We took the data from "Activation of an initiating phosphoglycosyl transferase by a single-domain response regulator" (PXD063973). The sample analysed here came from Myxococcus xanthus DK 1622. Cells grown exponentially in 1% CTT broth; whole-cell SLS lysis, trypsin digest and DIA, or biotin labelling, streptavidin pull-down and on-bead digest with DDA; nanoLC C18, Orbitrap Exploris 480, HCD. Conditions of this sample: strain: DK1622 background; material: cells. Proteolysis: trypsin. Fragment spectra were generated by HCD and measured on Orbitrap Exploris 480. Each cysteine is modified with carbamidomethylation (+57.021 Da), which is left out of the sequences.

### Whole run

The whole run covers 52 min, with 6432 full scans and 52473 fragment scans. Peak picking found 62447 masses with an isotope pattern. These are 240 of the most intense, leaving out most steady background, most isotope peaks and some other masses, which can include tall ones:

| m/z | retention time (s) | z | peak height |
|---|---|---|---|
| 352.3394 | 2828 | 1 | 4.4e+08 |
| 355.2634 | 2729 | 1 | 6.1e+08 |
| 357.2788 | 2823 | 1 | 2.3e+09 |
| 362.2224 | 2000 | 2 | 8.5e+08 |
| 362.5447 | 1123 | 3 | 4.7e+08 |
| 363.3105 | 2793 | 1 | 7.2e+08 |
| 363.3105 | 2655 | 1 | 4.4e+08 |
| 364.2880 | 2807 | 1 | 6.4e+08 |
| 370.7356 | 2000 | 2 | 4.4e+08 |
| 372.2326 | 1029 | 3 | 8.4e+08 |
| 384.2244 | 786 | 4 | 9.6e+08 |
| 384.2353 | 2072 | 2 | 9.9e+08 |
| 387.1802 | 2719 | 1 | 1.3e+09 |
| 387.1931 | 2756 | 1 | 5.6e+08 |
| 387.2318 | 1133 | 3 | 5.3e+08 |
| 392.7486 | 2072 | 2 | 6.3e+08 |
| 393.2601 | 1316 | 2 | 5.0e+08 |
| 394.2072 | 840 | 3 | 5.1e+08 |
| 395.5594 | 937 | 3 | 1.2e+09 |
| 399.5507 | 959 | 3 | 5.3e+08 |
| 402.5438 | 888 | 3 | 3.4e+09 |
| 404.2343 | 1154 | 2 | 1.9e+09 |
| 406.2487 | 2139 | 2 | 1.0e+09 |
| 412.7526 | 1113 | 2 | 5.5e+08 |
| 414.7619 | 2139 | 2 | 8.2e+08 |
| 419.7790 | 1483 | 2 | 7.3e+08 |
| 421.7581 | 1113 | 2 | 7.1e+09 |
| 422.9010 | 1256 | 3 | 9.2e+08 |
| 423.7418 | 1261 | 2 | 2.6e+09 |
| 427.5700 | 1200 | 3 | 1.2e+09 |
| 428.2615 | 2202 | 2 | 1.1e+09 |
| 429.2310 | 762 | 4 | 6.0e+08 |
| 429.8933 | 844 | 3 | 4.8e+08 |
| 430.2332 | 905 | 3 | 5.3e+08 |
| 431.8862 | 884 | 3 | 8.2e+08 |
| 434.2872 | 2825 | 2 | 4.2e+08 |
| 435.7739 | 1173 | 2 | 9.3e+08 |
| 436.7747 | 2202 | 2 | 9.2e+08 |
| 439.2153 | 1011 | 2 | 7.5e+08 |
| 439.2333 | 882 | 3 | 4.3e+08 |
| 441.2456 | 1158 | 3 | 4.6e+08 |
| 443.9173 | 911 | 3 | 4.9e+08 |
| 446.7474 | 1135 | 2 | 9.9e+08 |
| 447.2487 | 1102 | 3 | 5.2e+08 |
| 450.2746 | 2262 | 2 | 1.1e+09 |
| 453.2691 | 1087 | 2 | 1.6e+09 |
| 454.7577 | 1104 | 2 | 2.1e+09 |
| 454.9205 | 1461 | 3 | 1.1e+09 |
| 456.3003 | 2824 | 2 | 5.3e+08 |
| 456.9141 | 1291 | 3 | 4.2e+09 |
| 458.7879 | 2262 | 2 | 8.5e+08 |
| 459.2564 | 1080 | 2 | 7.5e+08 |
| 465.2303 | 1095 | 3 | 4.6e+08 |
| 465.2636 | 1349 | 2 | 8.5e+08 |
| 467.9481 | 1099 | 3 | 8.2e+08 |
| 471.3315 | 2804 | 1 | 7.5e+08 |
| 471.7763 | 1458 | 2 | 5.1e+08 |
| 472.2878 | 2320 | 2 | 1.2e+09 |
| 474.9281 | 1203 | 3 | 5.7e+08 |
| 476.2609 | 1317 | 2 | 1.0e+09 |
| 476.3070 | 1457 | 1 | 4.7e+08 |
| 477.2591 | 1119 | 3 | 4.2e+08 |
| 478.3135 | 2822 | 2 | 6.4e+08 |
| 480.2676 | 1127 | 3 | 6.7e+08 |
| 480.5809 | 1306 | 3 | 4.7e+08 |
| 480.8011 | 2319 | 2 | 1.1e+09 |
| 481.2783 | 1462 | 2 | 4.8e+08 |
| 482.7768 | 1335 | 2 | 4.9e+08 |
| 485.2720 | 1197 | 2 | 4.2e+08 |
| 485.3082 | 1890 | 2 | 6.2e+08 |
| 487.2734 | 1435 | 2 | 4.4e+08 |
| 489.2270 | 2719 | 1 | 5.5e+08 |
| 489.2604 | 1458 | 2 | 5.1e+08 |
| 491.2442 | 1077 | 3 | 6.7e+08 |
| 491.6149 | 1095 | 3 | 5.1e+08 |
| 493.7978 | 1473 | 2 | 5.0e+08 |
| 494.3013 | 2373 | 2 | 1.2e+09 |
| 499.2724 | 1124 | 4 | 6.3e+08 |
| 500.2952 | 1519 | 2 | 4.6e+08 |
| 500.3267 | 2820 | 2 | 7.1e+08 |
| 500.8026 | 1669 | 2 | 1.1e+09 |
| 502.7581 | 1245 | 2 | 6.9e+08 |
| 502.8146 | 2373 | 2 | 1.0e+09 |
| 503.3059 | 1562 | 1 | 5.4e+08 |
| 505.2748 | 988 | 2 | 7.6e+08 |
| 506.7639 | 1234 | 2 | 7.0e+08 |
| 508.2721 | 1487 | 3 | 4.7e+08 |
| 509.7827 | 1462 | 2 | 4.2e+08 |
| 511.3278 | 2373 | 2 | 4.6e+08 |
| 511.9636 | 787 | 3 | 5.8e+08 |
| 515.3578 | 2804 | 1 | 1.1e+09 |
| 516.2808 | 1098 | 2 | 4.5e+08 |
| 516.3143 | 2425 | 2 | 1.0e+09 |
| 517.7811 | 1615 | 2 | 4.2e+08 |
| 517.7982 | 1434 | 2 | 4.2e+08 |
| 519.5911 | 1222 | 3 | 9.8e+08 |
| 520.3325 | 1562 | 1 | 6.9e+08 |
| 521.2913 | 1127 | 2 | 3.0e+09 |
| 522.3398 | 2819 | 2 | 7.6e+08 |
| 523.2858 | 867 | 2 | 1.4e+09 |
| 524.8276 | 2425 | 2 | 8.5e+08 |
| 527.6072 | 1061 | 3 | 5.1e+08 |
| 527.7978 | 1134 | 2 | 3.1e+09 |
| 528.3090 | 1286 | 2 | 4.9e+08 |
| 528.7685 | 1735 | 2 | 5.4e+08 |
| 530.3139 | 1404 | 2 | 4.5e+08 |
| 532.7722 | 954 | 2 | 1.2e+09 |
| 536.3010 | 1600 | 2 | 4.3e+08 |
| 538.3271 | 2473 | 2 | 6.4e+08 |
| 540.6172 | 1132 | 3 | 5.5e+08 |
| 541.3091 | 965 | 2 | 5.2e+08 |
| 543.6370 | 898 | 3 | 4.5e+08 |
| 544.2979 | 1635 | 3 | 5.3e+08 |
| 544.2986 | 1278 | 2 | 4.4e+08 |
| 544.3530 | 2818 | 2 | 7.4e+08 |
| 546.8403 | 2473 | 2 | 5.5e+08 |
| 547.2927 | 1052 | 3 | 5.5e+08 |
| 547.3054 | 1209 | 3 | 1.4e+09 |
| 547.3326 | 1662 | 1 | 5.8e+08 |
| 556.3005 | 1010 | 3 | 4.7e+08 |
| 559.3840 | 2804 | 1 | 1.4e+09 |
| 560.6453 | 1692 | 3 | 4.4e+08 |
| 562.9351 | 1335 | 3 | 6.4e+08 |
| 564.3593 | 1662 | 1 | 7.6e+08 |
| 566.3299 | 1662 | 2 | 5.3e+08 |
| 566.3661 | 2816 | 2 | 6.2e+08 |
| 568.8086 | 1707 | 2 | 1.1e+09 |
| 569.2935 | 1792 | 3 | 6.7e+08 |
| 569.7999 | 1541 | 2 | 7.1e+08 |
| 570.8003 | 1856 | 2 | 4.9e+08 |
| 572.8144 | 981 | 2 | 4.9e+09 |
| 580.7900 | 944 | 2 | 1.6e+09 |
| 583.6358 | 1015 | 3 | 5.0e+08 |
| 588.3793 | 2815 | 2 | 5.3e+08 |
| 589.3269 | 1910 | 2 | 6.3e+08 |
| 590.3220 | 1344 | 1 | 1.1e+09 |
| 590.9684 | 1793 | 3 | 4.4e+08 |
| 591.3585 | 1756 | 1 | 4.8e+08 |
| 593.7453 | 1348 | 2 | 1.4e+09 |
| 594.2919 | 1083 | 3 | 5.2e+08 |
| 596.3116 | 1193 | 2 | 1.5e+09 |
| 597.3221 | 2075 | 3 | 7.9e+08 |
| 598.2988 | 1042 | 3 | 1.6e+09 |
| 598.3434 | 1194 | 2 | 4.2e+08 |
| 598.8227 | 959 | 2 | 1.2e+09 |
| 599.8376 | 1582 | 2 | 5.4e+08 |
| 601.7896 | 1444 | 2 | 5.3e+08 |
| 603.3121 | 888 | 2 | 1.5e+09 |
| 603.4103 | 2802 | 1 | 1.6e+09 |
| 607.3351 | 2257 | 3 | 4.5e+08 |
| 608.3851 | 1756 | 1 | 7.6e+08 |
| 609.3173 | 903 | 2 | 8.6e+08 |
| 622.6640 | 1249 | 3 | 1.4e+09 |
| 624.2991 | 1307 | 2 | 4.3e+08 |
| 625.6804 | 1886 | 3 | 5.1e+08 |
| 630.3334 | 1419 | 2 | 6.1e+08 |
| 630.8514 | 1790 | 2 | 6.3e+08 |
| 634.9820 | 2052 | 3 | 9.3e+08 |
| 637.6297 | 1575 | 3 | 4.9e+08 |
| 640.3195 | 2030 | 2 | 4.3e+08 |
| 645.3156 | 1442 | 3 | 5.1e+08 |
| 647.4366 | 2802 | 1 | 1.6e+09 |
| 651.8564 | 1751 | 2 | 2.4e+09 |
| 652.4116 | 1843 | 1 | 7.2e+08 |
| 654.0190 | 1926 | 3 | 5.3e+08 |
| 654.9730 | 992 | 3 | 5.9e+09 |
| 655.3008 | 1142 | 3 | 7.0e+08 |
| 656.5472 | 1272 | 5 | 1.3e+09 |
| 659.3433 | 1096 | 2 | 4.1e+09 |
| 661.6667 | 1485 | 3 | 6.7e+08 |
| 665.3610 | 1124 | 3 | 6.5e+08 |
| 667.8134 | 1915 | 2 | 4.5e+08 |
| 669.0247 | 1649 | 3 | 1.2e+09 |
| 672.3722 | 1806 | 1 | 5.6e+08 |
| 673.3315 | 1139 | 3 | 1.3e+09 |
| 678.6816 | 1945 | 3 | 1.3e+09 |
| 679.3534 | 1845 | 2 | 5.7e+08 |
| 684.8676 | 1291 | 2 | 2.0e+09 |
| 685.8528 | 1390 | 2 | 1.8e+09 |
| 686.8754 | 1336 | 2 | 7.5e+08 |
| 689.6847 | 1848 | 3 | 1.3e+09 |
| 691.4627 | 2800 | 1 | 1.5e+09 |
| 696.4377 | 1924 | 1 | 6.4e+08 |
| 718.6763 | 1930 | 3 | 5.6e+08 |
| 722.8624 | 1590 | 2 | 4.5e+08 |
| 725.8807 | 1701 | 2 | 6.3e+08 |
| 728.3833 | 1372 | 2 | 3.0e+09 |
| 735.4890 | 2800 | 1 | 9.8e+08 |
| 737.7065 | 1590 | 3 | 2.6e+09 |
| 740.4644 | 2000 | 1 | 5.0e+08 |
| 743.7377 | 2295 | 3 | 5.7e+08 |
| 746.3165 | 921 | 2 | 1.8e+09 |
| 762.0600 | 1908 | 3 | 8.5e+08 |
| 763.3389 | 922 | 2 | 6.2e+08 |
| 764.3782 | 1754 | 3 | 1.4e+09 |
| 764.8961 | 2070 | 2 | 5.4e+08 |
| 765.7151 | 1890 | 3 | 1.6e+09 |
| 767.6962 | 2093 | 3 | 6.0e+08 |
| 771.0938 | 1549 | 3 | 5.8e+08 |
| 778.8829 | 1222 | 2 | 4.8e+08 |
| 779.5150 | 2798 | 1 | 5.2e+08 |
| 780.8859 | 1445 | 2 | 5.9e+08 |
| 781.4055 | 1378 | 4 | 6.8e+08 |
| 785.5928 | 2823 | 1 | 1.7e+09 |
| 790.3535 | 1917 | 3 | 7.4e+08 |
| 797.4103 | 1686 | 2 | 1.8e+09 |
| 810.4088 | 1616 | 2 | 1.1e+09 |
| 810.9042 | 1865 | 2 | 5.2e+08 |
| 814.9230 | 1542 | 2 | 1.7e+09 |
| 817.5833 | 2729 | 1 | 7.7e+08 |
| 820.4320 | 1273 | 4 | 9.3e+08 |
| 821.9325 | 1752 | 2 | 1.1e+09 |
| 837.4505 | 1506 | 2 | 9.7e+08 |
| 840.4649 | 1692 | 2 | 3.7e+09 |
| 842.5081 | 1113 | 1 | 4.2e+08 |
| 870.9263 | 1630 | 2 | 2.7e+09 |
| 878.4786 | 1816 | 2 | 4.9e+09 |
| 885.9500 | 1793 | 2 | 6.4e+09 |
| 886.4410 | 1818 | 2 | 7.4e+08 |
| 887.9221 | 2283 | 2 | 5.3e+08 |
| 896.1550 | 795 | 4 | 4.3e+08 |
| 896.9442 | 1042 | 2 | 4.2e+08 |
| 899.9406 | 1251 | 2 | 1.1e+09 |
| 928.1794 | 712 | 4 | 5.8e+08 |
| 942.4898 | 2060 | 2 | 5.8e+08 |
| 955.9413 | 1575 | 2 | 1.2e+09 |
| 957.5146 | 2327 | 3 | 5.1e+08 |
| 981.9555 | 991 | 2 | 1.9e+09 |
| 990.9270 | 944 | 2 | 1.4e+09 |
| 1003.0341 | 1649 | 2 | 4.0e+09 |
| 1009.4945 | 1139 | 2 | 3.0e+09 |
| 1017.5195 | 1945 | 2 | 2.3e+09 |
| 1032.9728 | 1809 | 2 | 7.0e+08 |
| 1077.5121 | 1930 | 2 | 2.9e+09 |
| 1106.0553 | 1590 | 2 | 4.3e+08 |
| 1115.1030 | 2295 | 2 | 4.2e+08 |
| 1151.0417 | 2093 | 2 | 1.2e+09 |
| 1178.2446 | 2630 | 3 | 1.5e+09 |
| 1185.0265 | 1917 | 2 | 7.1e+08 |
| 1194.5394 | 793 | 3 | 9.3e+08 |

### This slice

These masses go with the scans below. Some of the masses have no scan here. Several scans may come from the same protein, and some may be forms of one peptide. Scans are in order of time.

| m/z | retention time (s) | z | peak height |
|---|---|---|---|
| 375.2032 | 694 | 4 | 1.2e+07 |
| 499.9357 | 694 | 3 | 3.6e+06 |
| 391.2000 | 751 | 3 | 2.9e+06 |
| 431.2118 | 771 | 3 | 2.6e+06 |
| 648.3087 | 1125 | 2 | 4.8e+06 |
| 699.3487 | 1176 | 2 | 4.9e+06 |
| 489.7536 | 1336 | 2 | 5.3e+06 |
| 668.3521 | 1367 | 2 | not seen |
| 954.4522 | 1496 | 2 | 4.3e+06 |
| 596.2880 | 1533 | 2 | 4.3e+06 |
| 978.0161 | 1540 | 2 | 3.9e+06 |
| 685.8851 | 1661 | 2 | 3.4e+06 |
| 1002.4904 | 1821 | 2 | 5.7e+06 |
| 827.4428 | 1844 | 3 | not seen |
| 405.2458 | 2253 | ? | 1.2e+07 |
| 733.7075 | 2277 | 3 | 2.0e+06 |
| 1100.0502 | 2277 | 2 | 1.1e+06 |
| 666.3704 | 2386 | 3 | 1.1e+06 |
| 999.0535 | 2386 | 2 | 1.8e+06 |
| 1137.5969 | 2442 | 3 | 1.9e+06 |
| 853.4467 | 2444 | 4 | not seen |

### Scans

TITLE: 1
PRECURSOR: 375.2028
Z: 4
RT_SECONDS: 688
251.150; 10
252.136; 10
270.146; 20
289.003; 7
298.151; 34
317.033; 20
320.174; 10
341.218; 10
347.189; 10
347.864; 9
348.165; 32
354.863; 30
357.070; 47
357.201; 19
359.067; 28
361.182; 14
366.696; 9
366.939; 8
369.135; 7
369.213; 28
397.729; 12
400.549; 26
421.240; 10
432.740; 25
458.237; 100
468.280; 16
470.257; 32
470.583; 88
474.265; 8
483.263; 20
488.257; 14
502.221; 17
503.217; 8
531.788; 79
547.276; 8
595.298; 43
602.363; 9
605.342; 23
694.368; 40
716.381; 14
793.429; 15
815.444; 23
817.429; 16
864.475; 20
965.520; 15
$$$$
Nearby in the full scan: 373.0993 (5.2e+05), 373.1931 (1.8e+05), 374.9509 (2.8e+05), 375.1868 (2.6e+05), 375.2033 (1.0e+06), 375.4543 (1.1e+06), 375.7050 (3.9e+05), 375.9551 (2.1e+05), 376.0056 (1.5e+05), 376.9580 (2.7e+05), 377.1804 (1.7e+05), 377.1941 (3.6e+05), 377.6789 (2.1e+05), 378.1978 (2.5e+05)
ID: AQVHPTAVVHPDAR [0.99]
From: Acyl-[acyl-carrier-protein]--UDP-N-acetylglucosamine O-acyltransferase (lpxA, Q1D387)
Identified fragments: 361.182 y(3)+ +DAR | 458.237 y(4)+ +P | 595.298 y(5)+ +H | 298.151 y(5)++ | 694.368 y(6)+ +V | 793.429 y(7)+ +V | 864.475 y(8)+ +A | 432.740 y(8)++ | 965.520 y(9)+ +T | 483.263 y(9)++ | 531.788 y(10)++ +P | 354.863 y(10)+++ | 400.549 y(11)+++ +H | 474.265 y(9)-H2O++ | 252.136 int. PTA-H2O | 270.146 int. PTA | 369.213 int. PTAV | 468.280 int. PTAVV | 605.342 int. PTAVVH

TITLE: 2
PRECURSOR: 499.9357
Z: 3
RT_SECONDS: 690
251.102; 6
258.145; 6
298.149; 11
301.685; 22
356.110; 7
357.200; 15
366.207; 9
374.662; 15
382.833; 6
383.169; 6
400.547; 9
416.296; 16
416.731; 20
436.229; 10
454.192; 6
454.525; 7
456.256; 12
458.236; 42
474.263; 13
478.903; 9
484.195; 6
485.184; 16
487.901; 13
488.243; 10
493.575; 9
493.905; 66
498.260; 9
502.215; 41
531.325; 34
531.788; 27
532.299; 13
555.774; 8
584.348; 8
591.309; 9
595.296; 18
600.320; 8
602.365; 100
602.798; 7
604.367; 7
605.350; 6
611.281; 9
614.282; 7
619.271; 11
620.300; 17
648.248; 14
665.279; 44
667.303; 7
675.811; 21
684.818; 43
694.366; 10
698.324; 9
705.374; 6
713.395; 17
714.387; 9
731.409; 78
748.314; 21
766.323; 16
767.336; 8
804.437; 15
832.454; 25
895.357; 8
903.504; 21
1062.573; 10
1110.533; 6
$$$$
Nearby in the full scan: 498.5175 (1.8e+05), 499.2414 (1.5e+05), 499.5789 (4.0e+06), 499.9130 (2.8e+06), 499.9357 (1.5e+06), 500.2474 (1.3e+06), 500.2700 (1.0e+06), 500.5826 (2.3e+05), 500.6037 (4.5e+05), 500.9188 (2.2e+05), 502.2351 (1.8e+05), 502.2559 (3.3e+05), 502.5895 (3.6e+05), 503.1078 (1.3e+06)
The same neutral mass as scan 1, in a different charge state and at about the same time. The peaks in common include scan 1's y(4)+, y(5)+, y(5)++, y(6)+, y(10)++ and y(11)+++.
ID: AQVHPTAVVHPDAR [0.90]
From: Acyl-[acyl-carrier-protein]--UDP-N-acetylglucosamine O-acyltransferase (lpxA, Q1D387)
Identified fragments: 458.236 y(4)+ | 595.296 y(5)+ +H | 298.149 y(5)++ | 694.366 y(6)+ +V | 1062.573 y(10)+ | 531.788 y(10)++ | 600.320 y(11)++ +H | 400.547 y(11)+++ | 436.229 b(4)+ | 705.374 b(7)+ +PTA | 804.437 b(8)+ +V | 903.504 b(9)+ +V | 474.263 y(9)-H2O++ | 591.309 y(11)-H2O++

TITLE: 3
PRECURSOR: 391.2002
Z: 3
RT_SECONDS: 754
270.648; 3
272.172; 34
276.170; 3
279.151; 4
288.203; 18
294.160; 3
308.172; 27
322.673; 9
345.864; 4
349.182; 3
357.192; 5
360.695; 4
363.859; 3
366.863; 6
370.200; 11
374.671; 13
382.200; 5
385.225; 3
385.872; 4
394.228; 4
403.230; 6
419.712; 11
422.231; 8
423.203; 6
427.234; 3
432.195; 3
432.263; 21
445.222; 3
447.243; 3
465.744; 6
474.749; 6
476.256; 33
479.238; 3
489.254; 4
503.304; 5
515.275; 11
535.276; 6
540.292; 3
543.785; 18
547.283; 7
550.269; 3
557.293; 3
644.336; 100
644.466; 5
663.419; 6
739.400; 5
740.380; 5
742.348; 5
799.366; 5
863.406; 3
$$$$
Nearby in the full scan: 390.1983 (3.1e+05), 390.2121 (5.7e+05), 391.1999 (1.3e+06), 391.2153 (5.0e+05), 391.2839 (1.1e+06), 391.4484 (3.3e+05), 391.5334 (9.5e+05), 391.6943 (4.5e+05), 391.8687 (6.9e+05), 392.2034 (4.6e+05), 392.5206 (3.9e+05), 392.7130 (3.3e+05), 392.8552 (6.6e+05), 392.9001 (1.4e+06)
ID: GYIGHPDASVR [0.99]
From: HEAT repeat domain-containing protein (MXAN_7309, Q1CW01)
Identified fragments: 432.263 y(4)+ | 547.283 y(5)+ +D | 644.336 y(6)+ +P | 322.673 y(6)++ | 419.712 y(8)++ +GH | 476.256 y(9)++ +I | 382.200 y(7)-H2O++ | 308.172 int. IGH

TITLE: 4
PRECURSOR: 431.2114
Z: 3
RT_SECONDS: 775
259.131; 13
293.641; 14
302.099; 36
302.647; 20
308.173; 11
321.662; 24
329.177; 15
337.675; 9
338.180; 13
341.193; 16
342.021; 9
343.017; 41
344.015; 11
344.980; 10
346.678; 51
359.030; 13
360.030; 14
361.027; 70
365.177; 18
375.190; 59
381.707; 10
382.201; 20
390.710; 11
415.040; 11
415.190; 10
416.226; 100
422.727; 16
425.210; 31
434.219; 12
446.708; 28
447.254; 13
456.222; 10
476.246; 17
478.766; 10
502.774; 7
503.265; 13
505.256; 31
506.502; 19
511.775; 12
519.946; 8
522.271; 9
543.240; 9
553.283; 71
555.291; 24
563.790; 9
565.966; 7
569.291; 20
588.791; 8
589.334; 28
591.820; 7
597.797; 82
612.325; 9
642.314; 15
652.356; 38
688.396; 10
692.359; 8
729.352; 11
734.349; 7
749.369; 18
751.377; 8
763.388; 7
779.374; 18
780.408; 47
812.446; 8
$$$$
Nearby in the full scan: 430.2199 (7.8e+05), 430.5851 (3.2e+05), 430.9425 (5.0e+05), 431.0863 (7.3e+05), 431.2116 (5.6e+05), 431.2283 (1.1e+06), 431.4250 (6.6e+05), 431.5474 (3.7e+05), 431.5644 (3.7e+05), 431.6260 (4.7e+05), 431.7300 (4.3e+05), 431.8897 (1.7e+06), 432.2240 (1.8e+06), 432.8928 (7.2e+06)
ID: QSALYSHAVCR [0.90]
From: HEAT repeat domain-containing protein (MXAN_7309, Q1CW01)
Identified fragments: 434.219 y(3)+ +VCR | 505.256 y(4)+ +A | 642.314 y(5)+ +H | 321.662 y(5)++ | 729.352 y(6)+ +S | 365.177 y(6)++ | 446.708 y(7)++ +Y | 425.210 parent-H2O+++

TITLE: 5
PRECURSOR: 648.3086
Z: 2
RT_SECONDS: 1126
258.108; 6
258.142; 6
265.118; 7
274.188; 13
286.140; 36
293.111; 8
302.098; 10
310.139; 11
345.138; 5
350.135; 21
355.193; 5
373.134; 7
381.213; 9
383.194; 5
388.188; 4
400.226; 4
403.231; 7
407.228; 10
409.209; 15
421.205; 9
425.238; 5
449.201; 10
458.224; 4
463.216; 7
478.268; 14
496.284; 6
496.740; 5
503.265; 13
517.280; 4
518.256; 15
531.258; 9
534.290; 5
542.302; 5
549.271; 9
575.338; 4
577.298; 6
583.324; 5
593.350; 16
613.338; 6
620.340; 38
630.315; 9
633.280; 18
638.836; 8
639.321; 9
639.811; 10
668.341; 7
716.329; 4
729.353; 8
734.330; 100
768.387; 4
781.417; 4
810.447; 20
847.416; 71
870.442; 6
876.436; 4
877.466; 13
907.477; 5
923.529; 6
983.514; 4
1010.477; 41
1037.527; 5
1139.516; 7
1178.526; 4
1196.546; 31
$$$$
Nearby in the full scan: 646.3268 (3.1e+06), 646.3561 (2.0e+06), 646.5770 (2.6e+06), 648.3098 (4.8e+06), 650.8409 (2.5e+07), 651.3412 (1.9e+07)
ID: VGEYLTDDEVR [0.99]
From: HEAT repeat domain-containing protein (MXAN_7309, Q1CW01)
Identified fragments: 274.188 y(2)+ +VR | 403.231 y(3)+ +E | 518.256 y(4)+ +D | 633.280 y(5)+ +D | 734.330 y(6)+ +T | 847.416 y(7)+ +L | 1010.477 y(8)+ +Y | 1139.516 y(9)+ +E | 1196.546 y(10)+ +G | 286.140 b(3)+ +VGE | 449.201 b(4)+ +Y | 716.329 y(6)-H2O+ | 496.740 y(8)-H2O++ | 1178.526 y(10)-H2O+ | 258.142 a(3)+ | 421.205 a(4)+ | 265.118 int. EY-CO | 293.111 int. EY | 350.135 int. GEY | 463.216 int. GEYL

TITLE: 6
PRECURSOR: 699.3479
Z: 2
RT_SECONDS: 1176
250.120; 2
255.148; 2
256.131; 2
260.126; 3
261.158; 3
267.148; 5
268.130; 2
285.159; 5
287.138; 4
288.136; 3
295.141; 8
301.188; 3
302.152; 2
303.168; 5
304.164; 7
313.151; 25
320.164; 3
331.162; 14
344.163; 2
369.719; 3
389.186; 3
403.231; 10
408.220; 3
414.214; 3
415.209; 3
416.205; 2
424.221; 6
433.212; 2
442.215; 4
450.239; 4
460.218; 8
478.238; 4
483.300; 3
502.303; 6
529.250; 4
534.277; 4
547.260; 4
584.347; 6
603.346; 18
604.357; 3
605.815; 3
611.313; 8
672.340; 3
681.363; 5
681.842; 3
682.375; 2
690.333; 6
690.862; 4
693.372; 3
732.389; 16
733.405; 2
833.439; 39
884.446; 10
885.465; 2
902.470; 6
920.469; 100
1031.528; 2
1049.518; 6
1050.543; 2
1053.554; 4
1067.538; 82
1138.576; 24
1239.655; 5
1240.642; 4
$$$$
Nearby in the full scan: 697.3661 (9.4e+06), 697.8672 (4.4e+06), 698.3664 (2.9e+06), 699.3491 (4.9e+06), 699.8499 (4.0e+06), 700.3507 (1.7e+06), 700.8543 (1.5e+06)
ID: GTTAFSTETVVER [0.99]
From: Periplasmic glucans biosynthesis protein MdoG (mdoG, Q1D9R8)
Identified fragments: 304.164 y(2)+ +ER | 403.231 y(3)+ +V | 502.303 y(4)+ +V | 603.346 y(5)+ +T | 732.389 y(6)+ +E | 833.439 y(7)+ +T | 920.469 y(8)+ +S | 1067.538 y(9)+ +F | 534.277 y(9)++ | 1138.576 y(10)+ +A | 260.126 b(3)+ +GTT | 331.162 b(4)+ +A | 478.238 b(5)+ +F | 287.138 y(2)-NH3+ | 408.220 y(7)-H2O++ | 902.470 y(8)-H2O+ | 1049.518 y(9)-H2O+ | 611.313 y(11)-H2O++ | 313.151 b(4)-H2O+ | 460.218 b(5)-H2O+ | 547.260 b(6)-H2O+ | 303.168 a(4)+ | 450.239 a(5)+ | 690.333 parent-H2O++ | 302.152 int. TAF-H2O | 320.164 int. TAF

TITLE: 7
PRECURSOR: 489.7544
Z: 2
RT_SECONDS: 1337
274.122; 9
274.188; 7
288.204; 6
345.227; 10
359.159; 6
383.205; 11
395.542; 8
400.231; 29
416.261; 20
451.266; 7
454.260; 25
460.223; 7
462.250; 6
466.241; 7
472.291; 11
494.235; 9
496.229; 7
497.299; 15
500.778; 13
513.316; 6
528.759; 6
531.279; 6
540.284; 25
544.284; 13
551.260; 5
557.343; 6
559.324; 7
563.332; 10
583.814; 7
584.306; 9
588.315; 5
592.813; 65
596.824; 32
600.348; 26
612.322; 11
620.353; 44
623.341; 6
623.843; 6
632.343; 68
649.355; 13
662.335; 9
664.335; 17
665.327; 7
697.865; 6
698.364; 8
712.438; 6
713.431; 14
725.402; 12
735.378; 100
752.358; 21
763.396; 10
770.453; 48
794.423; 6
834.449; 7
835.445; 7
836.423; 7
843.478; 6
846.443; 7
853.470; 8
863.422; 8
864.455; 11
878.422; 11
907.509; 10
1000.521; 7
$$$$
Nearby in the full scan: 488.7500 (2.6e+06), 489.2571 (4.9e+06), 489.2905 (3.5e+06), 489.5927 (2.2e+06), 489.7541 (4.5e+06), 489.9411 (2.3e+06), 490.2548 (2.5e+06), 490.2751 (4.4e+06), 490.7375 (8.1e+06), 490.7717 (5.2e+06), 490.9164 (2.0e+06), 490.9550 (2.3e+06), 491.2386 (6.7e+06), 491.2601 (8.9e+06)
ID: SGVDGFAGLR [0.99]
From: Periplasmic glucans biosynthesis protein MdoG (mdoG, Q1D9R8)
Identified fragments: 288.204 y(2)+ +LR | 345.227 y(3)+ +G | 416.261 y(4)+ +A | 563.332 y(5)+ +F | 620.353 y(6)+ +G | 735.378 y(7)+ +D | 834.449 y(8)+ +V | 359.159 b(4)+ | 835.445 y(8)+ isotope
Apparently also in the isolation window: AMALGDHGLSLPQR [z=3] - 274.122 b(3)+ | 400.231 y(3)+ | 513.316 y(4)+ | 600.348 y(5)+ | 713.431 y(6)+ | 770.453 y(7)+ | 907.509 y(8)+

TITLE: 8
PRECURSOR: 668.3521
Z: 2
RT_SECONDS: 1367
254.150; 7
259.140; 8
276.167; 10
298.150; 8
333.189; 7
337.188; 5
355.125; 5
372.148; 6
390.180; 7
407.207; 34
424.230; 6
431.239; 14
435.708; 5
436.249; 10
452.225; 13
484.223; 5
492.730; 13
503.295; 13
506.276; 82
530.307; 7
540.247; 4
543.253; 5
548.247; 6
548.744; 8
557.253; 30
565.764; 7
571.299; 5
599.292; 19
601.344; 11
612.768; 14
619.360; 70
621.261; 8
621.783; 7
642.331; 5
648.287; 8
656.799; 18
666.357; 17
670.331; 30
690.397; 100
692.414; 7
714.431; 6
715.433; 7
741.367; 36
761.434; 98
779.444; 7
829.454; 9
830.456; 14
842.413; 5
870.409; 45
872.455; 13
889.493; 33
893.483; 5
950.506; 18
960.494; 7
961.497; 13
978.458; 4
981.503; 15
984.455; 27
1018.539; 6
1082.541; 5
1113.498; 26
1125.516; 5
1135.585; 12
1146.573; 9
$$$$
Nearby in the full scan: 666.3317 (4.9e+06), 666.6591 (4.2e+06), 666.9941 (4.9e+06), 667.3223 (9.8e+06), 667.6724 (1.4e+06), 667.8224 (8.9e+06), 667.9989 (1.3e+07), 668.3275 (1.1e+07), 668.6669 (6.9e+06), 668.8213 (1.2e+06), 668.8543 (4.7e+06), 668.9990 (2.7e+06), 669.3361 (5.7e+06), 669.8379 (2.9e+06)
ID: SLGQGNLYGLSAR [0.99]
From: Periplasmic glucans biosynthesis protein MdoG (mdoG, Q1D9R8)
Identified fragments: 333.189 y(3)+ +SAR | 503.295 y(5)+ +GL | 666.357 y(6)+ +Y | 779.444 y(7)+ +L | 893.483 y(8)+ +N | 950.506 y(9)+ +G | 1135.585 y(11)+ +GQ | 761.434 y(7)-H2O+ | 540.247 b(6)-NH3+
Apparently also in the isolation window: SGVAHFAAENEQAAIVMTR [z=3] - 276.167 y(2)+ | 407.207 y(3)+ | 452.225 b(5)+ | 506.276 y(4)+ | 599.292 b(6)+ | 619.360 y(5)+ | 670.331 b(7)+ | 690.397 y(6)+ | 741.367 b(8)+ | 870.409 b(9)+ | 889.493 y(8)+ | 984.455 b(10)+ | 1018.539 y(9)+ | 1113.498 b(11)+

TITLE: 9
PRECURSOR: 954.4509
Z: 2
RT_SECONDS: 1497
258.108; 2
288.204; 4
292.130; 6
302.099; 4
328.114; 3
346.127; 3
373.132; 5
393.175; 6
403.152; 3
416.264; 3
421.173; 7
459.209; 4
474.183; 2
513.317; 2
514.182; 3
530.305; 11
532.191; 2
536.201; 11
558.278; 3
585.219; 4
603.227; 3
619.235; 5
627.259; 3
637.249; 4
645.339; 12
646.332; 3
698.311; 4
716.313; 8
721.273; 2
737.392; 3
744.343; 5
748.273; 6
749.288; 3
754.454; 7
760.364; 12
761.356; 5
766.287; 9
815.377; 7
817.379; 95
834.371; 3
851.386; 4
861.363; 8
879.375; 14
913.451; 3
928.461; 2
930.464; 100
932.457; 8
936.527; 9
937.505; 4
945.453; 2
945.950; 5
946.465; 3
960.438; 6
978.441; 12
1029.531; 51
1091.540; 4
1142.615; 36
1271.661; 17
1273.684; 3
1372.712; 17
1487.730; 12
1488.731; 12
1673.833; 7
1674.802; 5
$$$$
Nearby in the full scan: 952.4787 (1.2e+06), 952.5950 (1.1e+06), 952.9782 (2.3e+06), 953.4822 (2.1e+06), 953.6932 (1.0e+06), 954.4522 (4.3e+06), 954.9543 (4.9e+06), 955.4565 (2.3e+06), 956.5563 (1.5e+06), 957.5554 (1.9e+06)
ID: YAGEDTELVLGDDNQIR [0.99]
From: Acyl-[acyl-carrier-protein]--UDP-N-acetylglucosamine O-acyltransferase (lpxA, Q1D387)
Identified fragments: 288.204 y(2)+ +IR | 416.264 y(3)+ +Q | 530.305 y(4)+ +N | 645.339 y(5)+ +D | 760.364 y(6)+ +D | 817.379 y(7)+ +G | 930.464 y(8)+ +L | 1029.531 y(9)+ +V | 1142.615 y(10)+ +L | 1271.661 y(11)+ +E | 1372.712 y(12)+ +T | 1487.730 y(13)+ +D | 292.130 b(3)+ +YAG | 421.173 b(4)+ +E | 536.201 b(5)+ +D | 637.249 b(6)+ +T | 766.287 b(7)+ +E | 879.375 b(8)+ +L | 978.441 b(9)+ +V | 1091.540 b(10)+ +L | 913.451 y(8)-NH3+ | 619.235 b(6)-H2O+ | 748.273 b(7)-H2O+ | 861.363 b(8)-H2O+ | 960.438 b(9)-H2O+ | 393.175 a(4)+ | 945.453 parent-H2O++ | 945.950 parent-NH3++ | 258.108 int. AGE | 302.099 int. GED | 328.114 int. EDT-H2O | 346.127 int. EDT | 459.209 int. DTEL | 1488.731 y(13)+ isotope

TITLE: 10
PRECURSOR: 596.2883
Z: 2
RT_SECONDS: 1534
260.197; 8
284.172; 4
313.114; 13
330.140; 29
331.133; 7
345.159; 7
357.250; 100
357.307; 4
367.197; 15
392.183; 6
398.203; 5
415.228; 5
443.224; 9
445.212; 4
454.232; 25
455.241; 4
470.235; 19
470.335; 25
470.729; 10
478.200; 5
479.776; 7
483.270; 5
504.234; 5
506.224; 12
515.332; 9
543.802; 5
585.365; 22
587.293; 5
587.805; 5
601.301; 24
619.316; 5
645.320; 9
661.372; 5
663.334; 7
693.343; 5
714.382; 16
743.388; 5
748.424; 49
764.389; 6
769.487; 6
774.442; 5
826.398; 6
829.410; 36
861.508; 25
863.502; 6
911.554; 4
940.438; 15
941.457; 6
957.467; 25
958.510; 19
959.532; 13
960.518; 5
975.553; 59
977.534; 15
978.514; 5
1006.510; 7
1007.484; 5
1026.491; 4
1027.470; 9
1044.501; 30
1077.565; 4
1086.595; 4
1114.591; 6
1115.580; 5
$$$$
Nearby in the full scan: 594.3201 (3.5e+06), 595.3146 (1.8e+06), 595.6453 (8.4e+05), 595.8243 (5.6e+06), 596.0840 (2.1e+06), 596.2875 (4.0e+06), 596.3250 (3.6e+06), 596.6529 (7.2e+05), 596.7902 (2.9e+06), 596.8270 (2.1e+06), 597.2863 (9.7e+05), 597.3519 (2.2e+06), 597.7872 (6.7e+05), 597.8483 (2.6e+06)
ID: FSQDLFSYGK [0.99]
From: Periplasmic glucans biosynthesis protein MdoG (mdoG, Q1D9R8)
Identified fragments: 367.197 y(3)+ +YGK | 454.232 y(4)+ +S | 601.301 y(5)+ +F | 714.382 y(6)+ +L | 829.410 y(7)+ +D | 957.467 y(8)+ +Q | 1044.501 y(9)+ +S | 478.200 b(4)+ | 940.438 y(8)-NH3+ | 470.235 y(8)-H2O++ | 470.729 y(8)-NH3++ | 1026.491 y(9)-H2O+ | 345.159 b(3)-H2O+ | 1027.470 b(9)-H2O+ | 587.293 parent-H2O++
Apparently also in the isolation window: SQNLYDIPLK [z=2] - 260.197 y(2)+ | 330.140 b(3)+ | 357.250 y(3)+ | 443.224 b(4)+ | 470.335 y(4)+ | 585.365 y(5)+ | 748.424 y(6)+ | 861.508 y(7)+ | 975.553 y(8)+

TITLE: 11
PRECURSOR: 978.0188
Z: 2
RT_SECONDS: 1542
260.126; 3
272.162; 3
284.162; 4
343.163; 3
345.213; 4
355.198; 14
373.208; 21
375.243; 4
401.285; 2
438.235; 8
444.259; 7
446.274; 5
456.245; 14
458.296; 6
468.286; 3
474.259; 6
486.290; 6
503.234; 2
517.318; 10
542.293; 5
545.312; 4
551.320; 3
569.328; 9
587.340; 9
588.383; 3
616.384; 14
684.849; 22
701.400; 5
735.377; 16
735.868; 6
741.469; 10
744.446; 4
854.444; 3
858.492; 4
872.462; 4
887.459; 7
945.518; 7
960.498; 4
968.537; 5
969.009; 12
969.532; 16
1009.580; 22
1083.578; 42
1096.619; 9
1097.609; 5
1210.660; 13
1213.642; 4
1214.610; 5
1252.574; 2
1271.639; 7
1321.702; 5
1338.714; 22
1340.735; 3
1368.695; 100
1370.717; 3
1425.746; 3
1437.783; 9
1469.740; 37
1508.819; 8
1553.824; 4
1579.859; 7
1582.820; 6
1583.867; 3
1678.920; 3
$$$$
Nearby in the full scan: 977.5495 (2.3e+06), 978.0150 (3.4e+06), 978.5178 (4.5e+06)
ID: ITSAITPGMPVGEGVTPATR [0.99]
From: Periplasmic glucans biosynthesis protein MdoG (mdoG, Q1D9R8)
Identified fragments: 444.259 y(4)+ | 545.312 y(5)+ +T | 701.400 y(7)+ +GV | 887.459 y(9)+ +GE | 1083.578 y(11)+ +PV | 542.293 y(11)++ | 1214.610 y(12)+ +M | 1271.639 y(13)+ +G | 1368.695 y(14)+ +P | 684.849 y(14)++ | 1469.740 y(15)+ +T | 735.377 y(15)++ | 1582.820 y(16)+ +I | 373.208 b(4)+ | 486.290 b(5)+ +I | 587.340 b(6)+ +T | 872.462 b(9)+ +PGM | 284.162 b(3)-H2O+ | 355.198 b(4)-H2O+ | 468.286 b(5)-H2O+ | 569.328 b(6)-H2O+ | 854.444 b(9)-H2O+ | 345.213 a(4)+ | 458.296 a(5)+ | 969.009 parent-H2O++ | 260.126 int. TSA | 272.162 int. SAI | 343.163 int. VGEG

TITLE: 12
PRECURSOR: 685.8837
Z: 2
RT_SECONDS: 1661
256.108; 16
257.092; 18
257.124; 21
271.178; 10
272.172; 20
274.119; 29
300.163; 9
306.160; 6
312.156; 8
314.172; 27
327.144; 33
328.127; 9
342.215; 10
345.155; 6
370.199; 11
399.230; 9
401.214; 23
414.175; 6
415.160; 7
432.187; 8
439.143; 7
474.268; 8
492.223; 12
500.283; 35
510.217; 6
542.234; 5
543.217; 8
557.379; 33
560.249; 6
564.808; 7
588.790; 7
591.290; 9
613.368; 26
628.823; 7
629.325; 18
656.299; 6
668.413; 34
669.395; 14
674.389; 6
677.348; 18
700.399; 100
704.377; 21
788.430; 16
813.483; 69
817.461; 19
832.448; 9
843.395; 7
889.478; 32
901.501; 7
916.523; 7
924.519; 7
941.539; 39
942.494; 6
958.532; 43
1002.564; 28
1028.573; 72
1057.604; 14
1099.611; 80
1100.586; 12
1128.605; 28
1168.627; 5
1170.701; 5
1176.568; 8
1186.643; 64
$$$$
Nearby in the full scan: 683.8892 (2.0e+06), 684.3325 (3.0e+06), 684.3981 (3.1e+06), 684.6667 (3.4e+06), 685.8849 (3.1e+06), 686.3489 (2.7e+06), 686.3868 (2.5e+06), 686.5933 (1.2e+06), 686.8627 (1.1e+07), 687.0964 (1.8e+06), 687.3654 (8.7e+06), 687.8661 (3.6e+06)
ID: AELVGLNTVGLER [0.90]
From: Acyl-[acyl-carrier-protein]--UDP-N-acetylglucosamine O-acyltransferase (lpxA, Q1D387)
Identified fragments: 474.268 y(4)+ | 674.389 y(6)+ +TV | 788.430 y(7)+ +N | 901.501 y(8)+ +L | 958.532 y(9)+ +G | 1057.604 y(10)+ +V | 1170.701 y(11)+ +L | 314.172 b(3)+ +AEL | 399.230 y(3)-H2O+

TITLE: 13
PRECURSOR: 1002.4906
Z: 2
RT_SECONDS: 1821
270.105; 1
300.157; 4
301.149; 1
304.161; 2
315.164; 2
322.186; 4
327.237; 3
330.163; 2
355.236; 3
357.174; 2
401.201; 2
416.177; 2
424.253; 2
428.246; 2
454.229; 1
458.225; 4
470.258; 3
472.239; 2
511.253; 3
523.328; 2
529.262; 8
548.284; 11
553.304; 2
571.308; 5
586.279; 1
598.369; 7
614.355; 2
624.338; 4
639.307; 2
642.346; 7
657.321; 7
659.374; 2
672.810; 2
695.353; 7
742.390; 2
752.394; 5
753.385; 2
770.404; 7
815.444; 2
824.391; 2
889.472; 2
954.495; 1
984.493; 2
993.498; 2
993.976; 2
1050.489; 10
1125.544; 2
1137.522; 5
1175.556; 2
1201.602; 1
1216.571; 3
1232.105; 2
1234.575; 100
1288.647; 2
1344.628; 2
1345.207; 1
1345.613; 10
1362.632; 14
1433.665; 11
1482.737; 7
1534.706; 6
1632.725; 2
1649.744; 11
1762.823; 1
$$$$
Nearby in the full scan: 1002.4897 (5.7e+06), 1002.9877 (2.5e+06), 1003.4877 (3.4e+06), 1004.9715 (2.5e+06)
ID: GIAIDTAQPSPEEFPEFR [0.99]
From: Periplasmic glucans biosynthesis protein MdoG (mdoG, Q1D9R8)
Identified fragments: 322.186 y(2)+ +FR | 548.284 y(4)+ +PE | 695.353 y(5)+ +F | 824.391 y(6)+ +E | 1050.489 y(8)+ +PE | 1137.522 y(9)+ +S | 1234.575 y(10)+ +P | 1362.632 y(11)+ +Q | 1433.665 y(12)+ +A | 1534.706 y(13)+ +T | 1649.744 y(14)+ +D | 1762.823 y(15)+ +I | 355.236 b(4)+ | 470.258 b(5)+ +D | 571.308 b(6)+ +T | 642.346 b(7)+ +A | 770.404 b(8)+ +Q | 954.495 b(10)+ +PS | 1216.571 y(10)-H2O+ | 1344.628 y(11)-H2O+ | 1345.613 y(11)-NH3+ | 672.810 y(11)-H2O++ | 1632.725 y(14)-NH3+ | 553.304 b(6)-H2O+ | 624.338 b(7)-H2O+ | 752.394 b(8)-H2O+ | 753.385 b(8)-NH3+ | 327.237 a(4)+ | 614.355 a(7)+ | 993.976 parent-NH3++ | 300.157 int. AID | 301.149 int. TAQ | 401.201 int. AIDT | 416.177 int. DTAQ

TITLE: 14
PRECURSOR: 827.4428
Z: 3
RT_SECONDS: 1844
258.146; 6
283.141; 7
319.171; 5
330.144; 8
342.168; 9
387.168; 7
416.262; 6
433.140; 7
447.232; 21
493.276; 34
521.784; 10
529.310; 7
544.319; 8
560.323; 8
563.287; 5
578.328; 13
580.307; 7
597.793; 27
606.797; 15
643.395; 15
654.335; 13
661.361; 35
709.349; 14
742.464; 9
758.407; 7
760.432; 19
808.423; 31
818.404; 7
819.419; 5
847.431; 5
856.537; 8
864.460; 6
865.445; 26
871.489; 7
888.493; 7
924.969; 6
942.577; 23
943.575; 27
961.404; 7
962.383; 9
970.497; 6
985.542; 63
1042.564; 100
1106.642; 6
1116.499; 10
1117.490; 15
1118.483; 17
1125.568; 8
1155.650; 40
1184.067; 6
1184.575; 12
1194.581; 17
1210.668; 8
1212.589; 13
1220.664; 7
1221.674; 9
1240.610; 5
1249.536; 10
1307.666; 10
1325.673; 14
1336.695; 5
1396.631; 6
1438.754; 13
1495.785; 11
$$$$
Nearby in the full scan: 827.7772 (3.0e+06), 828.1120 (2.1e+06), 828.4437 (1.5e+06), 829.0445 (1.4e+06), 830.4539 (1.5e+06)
ID: LHETVEVGPYSIIGPQVTIGAGSR [0.99]
From: Acyl-[acyl-carrier-protein]--UDP-N-acetylglucosamine O-acyltransferase (lpxA, Q1D387)
Identified fragments: 319.171 y(3)+ +GSR | 447.232 y(5)+ +GA | 560.323 y(6)+ +I | 661.361 y(7)+ +T | 760.432 y(8)+ +V | 888.493 y(9)+ +Q | 985.542 y(10)+ +P | 493.276 y(10)++ | 1042.564 y(11)+ +G | 521.784 y(11)++ | 1155.650 y(12)+ +I | 578.328 y(12)++ | 580.307 b(5)+ | 709.349 b(6)+ +E | 808.423 b(7)+ +V | 865.445 b(8)+ +G | 1125.568 b(10)+ +PY | 563.287 b(10)++ | 1212.589 b(11)+ +S | 606.797 b(11)++ | 1325.673 b(12)+ +I | 1438.754 b(13)+ +I | 1495.785 b(14)+ +G | 847.431 b(8)-H2O+ | 1194.581 b(11)-H2O+ | 597.793 b(11)-H2O++ | 1307.666 b(12)-H2O+ | 654.335 b(12)-H2O++ | 283.141 int. GPQ

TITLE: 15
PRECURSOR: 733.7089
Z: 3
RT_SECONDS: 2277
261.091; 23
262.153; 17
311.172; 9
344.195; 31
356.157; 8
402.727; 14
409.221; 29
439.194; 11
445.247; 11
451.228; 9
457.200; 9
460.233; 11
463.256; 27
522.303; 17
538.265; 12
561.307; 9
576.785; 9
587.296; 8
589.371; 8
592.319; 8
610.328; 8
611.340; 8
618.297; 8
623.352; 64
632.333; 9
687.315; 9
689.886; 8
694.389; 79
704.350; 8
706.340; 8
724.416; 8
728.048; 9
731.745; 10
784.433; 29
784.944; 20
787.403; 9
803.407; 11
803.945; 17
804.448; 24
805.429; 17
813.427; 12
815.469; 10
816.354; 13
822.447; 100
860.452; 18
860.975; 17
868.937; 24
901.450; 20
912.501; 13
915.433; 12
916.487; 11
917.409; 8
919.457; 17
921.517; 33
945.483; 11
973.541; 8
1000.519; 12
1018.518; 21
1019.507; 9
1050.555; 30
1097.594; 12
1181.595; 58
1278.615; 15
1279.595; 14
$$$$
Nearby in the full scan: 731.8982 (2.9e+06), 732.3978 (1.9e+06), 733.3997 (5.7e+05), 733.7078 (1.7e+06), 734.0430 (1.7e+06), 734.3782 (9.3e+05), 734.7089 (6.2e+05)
ID: FTITPGSNTVMEVQATLFSR [0.99]
From: Periplasmic glucans biosynthesis protein MdoG (mdoG, Q1D9R8)
Identified fragments: 262.153 y(2)+ +SR | 409.221 y(3)+ +F | 522.303 y(4)+ +L | 623.352 y(5)+ +T | 694.389 y(6)+ +A | 822.447 y(7)+ +Q | 921.517 y(8)+ +V | 1050.555 y(9)+ +E | 1181.595 y(10)+ +M | 868.937 y(16)++ | 463.256 b(4)+ | 704.350 b(7)+ +PGS | 919.457 b(9)+ +NT | 1018.518 b(10)+ +V | 1278.615 b(12)+ +ME | 804.448 y(7)-H2O+ | 805.429 y(7)-NH3+ | 402.727 y(7)-H2O++ | 632.333 y(11)-NH3++ | 344.195 b(3)-H2O+ | 445.247 b(4)-H2O+ | 901.450 b(9)-H2O+ | 1000.519 b(10)-H2O+ | 261.091 int. ME | 356.157 int. PGSN

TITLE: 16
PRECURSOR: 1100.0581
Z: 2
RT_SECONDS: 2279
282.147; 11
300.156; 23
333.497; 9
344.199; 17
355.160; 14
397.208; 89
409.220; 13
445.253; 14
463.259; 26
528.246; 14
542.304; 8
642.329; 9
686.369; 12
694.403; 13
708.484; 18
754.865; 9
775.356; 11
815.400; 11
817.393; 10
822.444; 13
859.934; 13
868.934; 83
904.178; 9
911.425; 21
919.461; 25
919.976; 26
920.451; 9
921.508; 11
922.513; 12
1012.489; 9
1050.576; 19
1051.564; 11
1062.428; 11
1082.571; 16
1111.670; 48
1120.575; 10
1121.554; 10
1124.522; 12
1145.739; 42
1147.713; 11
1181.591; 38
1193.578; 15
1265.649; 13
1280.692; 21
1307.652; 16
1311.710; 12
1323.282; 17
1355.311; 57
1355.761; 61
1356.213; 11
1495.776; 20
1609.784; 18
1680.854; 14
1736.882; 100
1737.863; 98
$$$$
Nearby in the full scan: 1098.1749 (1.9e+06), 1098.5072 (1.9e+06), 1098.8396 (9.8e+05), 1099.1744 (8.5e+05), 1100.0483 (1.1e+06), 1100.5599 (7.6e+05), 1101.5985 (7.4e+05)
The same neutral mass as scan 15, at another charge and at about the same time. The peaks in common include that scan's b(9)+, y(3)+, y(6)+, y(7)+, y(8)+, y(9)+, y(10)+ and y(16)++.
ID: FTITPGSNTVMEVQATLFSR [0.90]
From: Periplasmic glucans biosynthesis protein MdoG (mdoG, Q1D9R8)
Identified fragments: 409.220 y(3)+ +FSR | 694.403 y(6)+ +ATL | 822.444 y(7)+ +Q | 921.508 y(8)+ +V | 1050.576 y(9)+ +E | 1181.591 y(10)+ +M | 1280.692 y(11)+ +V | 1495.776 y(13)+ +NT | 1736.882 y(16)+ +PGS | 868.934 y(16)++ | 463.259 b(4)+ | 919.461 b(9)+ | 859.934 y(16)-H2O++ | 344.199 b(3)-H2O+ | 445.253 b(4)-H2O+ | 542.304 b(5)-H2O+ | 686.369 b(7)-H2O+ | 922.513 y(8)+ isotope

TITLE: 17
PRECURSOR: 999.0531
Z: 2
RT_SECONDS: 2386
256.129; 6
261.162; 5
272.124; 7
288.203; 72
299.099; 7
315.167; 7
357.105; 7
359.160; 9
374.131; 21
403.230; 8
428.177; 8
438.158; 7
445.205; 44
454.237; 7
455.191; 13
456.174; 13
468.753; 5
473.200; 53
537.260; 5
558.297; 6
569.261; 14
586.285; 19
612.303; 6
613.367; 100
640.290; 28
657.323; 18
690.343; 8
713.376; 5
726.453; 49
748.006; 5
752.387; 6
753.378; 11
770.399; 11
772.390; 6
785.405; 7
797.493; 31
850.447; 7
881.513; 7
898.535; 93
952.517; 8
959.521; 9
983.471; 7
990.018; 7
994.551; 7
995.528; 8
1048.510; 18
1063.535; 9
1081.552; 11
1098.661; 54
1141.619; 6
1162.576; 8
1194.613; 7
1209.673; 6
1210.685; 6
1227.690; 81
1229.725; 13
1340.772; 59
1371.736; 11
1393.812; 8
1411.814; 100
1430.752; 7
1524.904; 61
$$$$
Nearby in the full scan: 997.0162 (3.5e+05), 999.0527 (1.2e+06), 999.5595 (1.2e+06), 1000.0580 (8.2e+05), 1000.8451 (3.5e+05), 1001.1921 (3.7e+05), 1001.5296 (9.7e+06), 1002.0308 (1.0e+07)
ID: NSDGVIALETVTALPIDLR [0.99]
From: HEAT repeat domain-containing protein (MXAN_7309, Q1CW01)
Identified fragments: 288.203 y(2)+ +LR | 403.230 y(3)+ +D | 613.367 y(5)+ +PI | 726.453 y(6)+ +L | 797.493 y(7)+ +A | 898.535 y(8)+ +T | 1098.661 y(10)+ +TV | 1227.690 y(11)+ +E | 1340.772 y(12)+ +L | 1411.814 y(13)+ +A | 1524.904 y(14)+ +I | 374.131 b(4)+ | 473.200 b(5)+ +V | 586.285 b(6)+ +I | 657.323 b(7)+ +A | 770.399 b(8)+ +L | 881.513 y(8)-NH3+ | 1209.673 y(11)-H2O+ | 1210.685 y(11)-NH3+ | 1393.812 y(13)-H2O+ | 299.099 b(3)-H2O+ | 357.105 b(4)-NH3+ | 455.191 b(5)-H2O+ | 456.174 b(5)-NH3+ | 569.261 b(6)-NH3+ | 640.290 b(7)-NH3+ | 752.387 b(8)-H2O+ | 753.378 b(8)-NH3+ | 983.471 b(10)-NH3+ | 1081.552 b(11)-H2O+ | 445.205 a(5)+ | 272.124 int. DGV

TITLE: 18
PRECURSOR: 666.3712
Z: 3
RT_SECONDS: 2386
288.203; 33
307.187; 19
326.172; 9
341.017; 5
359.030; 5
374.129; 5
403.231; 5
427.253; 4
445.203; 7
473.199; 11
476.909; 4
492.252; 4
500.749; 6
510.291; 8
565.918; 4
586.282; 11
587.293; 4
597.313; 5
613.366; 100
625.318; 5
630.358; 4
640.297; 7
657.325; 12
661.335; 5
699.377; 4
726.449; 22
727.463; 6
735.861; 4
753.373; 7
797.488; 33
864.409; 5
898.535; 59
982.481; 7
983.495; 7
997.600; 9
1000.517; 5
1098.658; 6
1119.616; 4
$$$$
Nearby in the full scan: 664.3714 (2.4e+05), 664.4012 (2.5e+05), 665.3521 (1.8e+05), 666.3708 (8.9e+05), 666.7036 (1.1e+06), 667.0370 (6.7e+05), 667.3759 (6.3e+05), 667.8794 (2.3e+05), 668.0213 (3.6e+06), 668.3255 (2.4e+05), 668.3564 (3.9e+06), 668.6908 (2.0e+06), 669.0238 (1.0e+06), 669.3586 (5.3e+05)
The same neutral mass as scan 17, at another charge and at about the same time. Recurring here: that scan's b(7)+, y(2)+, y(3)+, y(5)+, y(6)+, y(7)+, y(8)+ and y(10)+.
ID: NSDGVIALETVTALPIDLR [0.99]
From: HEAT repeat domain-containing protein (MXAN_7309, Q1CW01)
Identified fragments: 288.203 y(2)+ +LR | 403.231 y(3)+ +D | 613.366 y(5)+ +PI | 307.187 y(5)++ | 726.449 y(6)+ +L | 797.488 y(7)+ +A | 898.535 y(8)+ +T | 997.600 y(9)+ +V | 1098.658 y(10)+ +T | 374.129 b(4)+ | 473.199 b(5)+ +V | 586.282 b(6)+ +I | 657.325 b(7)+ +A | 640.297 b(7)-NH3+ | 753.373 b(8)-NH3+ | 982.481 b(10)-H2O+ | 445.203 a(5)+ | 326.172 int. PID | 427.253 int. IALE

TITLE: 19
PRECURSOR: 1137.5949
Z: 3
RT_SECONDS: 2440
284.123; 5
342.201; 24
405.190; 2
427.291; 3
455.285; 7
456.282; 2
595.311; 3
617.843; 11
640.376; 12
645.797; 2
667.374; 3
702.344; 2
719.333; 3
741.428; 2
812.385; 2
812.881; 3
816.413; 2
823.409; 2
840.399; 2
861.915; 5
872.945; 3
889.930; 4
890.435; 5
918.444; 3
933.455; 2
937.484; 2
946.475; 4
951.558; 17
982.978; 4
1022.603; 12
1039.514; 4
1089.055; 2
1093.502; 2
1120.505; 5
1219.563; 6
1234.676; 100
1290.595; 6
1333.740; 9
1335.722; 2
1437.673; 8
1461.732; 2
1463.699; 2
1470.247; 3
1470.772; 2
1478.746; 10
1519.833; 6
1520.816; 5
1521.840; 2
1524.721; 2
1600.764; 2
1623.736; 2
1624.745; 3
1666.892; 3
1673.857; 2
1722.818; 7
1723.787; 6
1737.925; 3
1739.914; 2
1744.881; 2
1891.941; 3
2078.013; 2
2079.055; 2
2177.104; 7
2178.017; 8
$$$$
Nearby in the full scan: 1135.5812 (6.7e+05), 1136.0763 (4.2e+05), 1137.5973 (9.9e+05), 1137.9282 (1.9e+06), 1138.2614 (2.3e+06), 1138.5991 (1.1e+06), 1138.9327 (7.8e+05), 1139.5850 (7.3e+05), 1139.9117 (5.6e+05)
ID: LVEIPTPDETHDNIVAFWVPDAPLTPGTPLR [0.90]
From: Periplasmic glucans biosynthesis protein MdoG (mdoG, Q1D9R8)
Identified fragments: 640.376 y(6)+ | 741.428 y(7)+ +T | 951.558 y(9)+ +PL | 1022.603 y(10)+ +A | 1234.676 y(12)+ +PD | 617.843 y(12)++ | 1333.740 y(13)+ +V | 667.374 y(13)++ | 1519.833 y(14)+ +W | 1666.892 y(15)+ +F | 1737.925 y(16)+ +A | 1478.746 y(27)++ | 342.201 b(3)+ +LVE | 455.285 b(4)+ +I | 1673.857 b(15)+ | 1744.881 b(16)+ +A | 872.945 b(16)++ | 1891.941 b(17)+ +F | 946.475 b(17)++ | 2078.013 b(18)+ +W | 1039.514 b(18)++ | 2177.104 b(19)+ +V | 1089.055 b(19)++ | 1470.247 y(27)-NH3++ | 937.484 b(17)-H2O++ | 427.291 a(4)+ | 284.123 int. PDA | 405.190 int. AFW | 595.311 int. PDAPLT

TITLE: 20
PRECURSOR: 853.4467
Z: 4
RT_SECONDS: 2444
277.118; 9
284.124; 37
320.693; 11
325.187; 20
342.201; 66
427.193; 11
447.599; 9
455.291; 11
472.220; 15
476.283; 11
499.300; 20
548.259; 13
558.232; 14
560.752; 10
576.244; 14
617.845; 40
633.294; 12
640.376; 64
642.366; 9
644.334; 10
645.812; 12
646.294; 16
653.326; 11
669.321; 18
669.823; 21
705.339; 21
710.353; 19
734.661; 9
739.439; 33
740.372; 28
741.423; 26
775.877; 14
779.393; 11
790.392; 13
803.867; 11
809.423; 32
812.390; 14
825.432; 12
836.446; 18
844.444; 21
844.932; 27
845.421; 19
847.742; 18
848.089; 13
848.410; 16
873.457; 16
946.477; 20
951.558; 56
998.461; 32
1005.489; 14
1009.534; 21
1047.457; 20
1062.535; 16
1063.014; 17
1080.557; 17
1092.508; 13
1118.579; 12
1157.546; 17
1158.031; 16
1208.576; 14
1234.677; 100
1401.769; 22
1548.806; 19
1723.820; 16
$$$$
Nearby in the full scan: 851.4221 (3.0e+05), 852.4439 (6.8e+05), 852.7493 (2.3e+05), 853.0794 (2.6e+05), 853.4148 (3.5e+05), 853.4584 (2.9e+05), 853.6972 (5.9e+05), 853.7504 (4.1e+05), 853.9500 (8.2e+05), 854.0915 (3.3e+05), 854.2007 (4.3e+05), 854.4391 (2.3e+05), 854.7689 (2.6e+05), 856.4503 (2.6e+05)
The same neutral mass as scan 19, at another charge and at about the same time. Recurring here: scan 19's b(3)+, b(4)+, b(17)++, y(6)+, y(7)+, y(9)+, y(12)+ and y(12)++.
ID: LVEIPTPDETHDNIVAFWVPDAPLTPGTPLR [0.60] / something unlisted [0.40]
From: Periplasmic glucans biosynthesis protein MdoG (mdoG, Q1D9R8), if the peptide is right
Identified fragments: 640.376 y(6)+ | 320.693 y(6)++ | 741.423 y(7)+ +T | 951.558 y(9)+ +PL | 476.283 y(9)++ | 1234.677 y(12)+ +PDA | 617.845 y(12)++ | 342.201 b(3)+ +LVE | 455.291 b(4)+ +I | 946.477 b(17)++ | 825.432 y(15)-NH3++ | 284.124 int. PDA

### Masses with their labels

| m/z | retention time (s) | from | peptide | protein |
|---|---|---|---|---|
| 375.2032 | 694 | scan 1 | AQVHPTAVVHPDAR | lpxA |
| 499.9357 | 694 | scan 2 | AQVHPTAVVHPDAR | lpxA |
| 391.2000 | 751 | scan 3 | GYIGHPDASVR | HEAT repeat domain-containing protein (Q1CW01) |
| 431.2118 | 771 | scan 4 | QSALYSHAVCR | HEAT repeat domain-containing protein (Q1CW01) |
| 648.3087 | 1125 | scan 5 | VGEYLTDDEVR | HEAT repeat domain-containing protein (Q1CW01) |
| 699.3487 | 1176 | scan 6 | GTTAFSTETVVER | mdoG |
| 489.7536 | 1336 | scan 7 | SGVDGFAGLR | mdoG |
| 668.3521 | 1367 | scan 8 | SLGQGNLYGLSAR | mdoG |
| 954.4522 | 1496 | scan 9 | YAGEDTELVLGDDNQIR | lpxA |
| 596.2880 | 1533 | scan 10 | FSQDLFSYGK | mdoG |
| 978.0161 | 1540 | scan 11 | ITSAITPGMPVGEGVTPATR | mdoG |
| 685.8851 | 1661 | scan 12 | AELVGLNTVGLER | lpxA |
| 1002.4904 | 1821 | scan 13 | GIAIDTAQPSPEEFPEFR | mdoG |
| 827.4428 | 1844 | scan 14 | LHETVEVGPYSIIGPQVTIGAGSR | lpxA |
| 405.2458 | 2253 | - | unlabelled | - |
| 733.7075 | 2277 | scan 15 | FTITPGSNTVMEVQATLFSR | mdoG |
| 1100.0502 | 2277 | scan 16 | FTITPGSNTVMEVQATLFSR | mdoG |
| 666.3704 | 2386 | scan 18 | NSDGVIALETVTALPIDLR | HEAT repeat domain-containing protein (Q1CW01) |
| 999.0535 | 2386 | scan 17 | NSDGVIALETVTALPIDLR | HEAT repeat domain-containing protein (Q1CW01) |
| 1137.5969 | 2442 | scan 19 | LVEIPTPDETHDNIVAFWVPDAPLTPGTPLR | mdoG |
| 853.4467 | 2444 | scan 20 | LVEIPTPDETHDNIVAFWVPDAPLTPGTPLR (uncertain) | mdoG, if the peptide is right |

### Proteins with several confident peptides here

- Scans 1, 2, 9, 12 and 14: 4 peptides of Acyl-[acyl-carrier-protein]--UDP-N-acetylglucosamine O-acyltransferase (lpxA, Q1D387). These scans cover residues 2-39, 73-89 and 188-200 of its 258 residues.
- Scans 3, 4, 5, 17 and 18: 4 peptides of HEAT repeat domain-containing protein (MXAN_7309, Q1CW01). These scans cover residues 372-390, 429-439, 556-566 and 772-782 of its 1214 residues.
- Scans 6, 7, 8, 10, 11, 13, 15, 16 and 19: 8 peptides of Periplasmic glucans biosynthesis protein MdoG (mdoG, Q1D9R8). These scans cover residues 42-54, 131-140, 150-159, 184-214, 245-264, 375-405 and 430-449 of its 529 residues. Scan 20 may belong here too.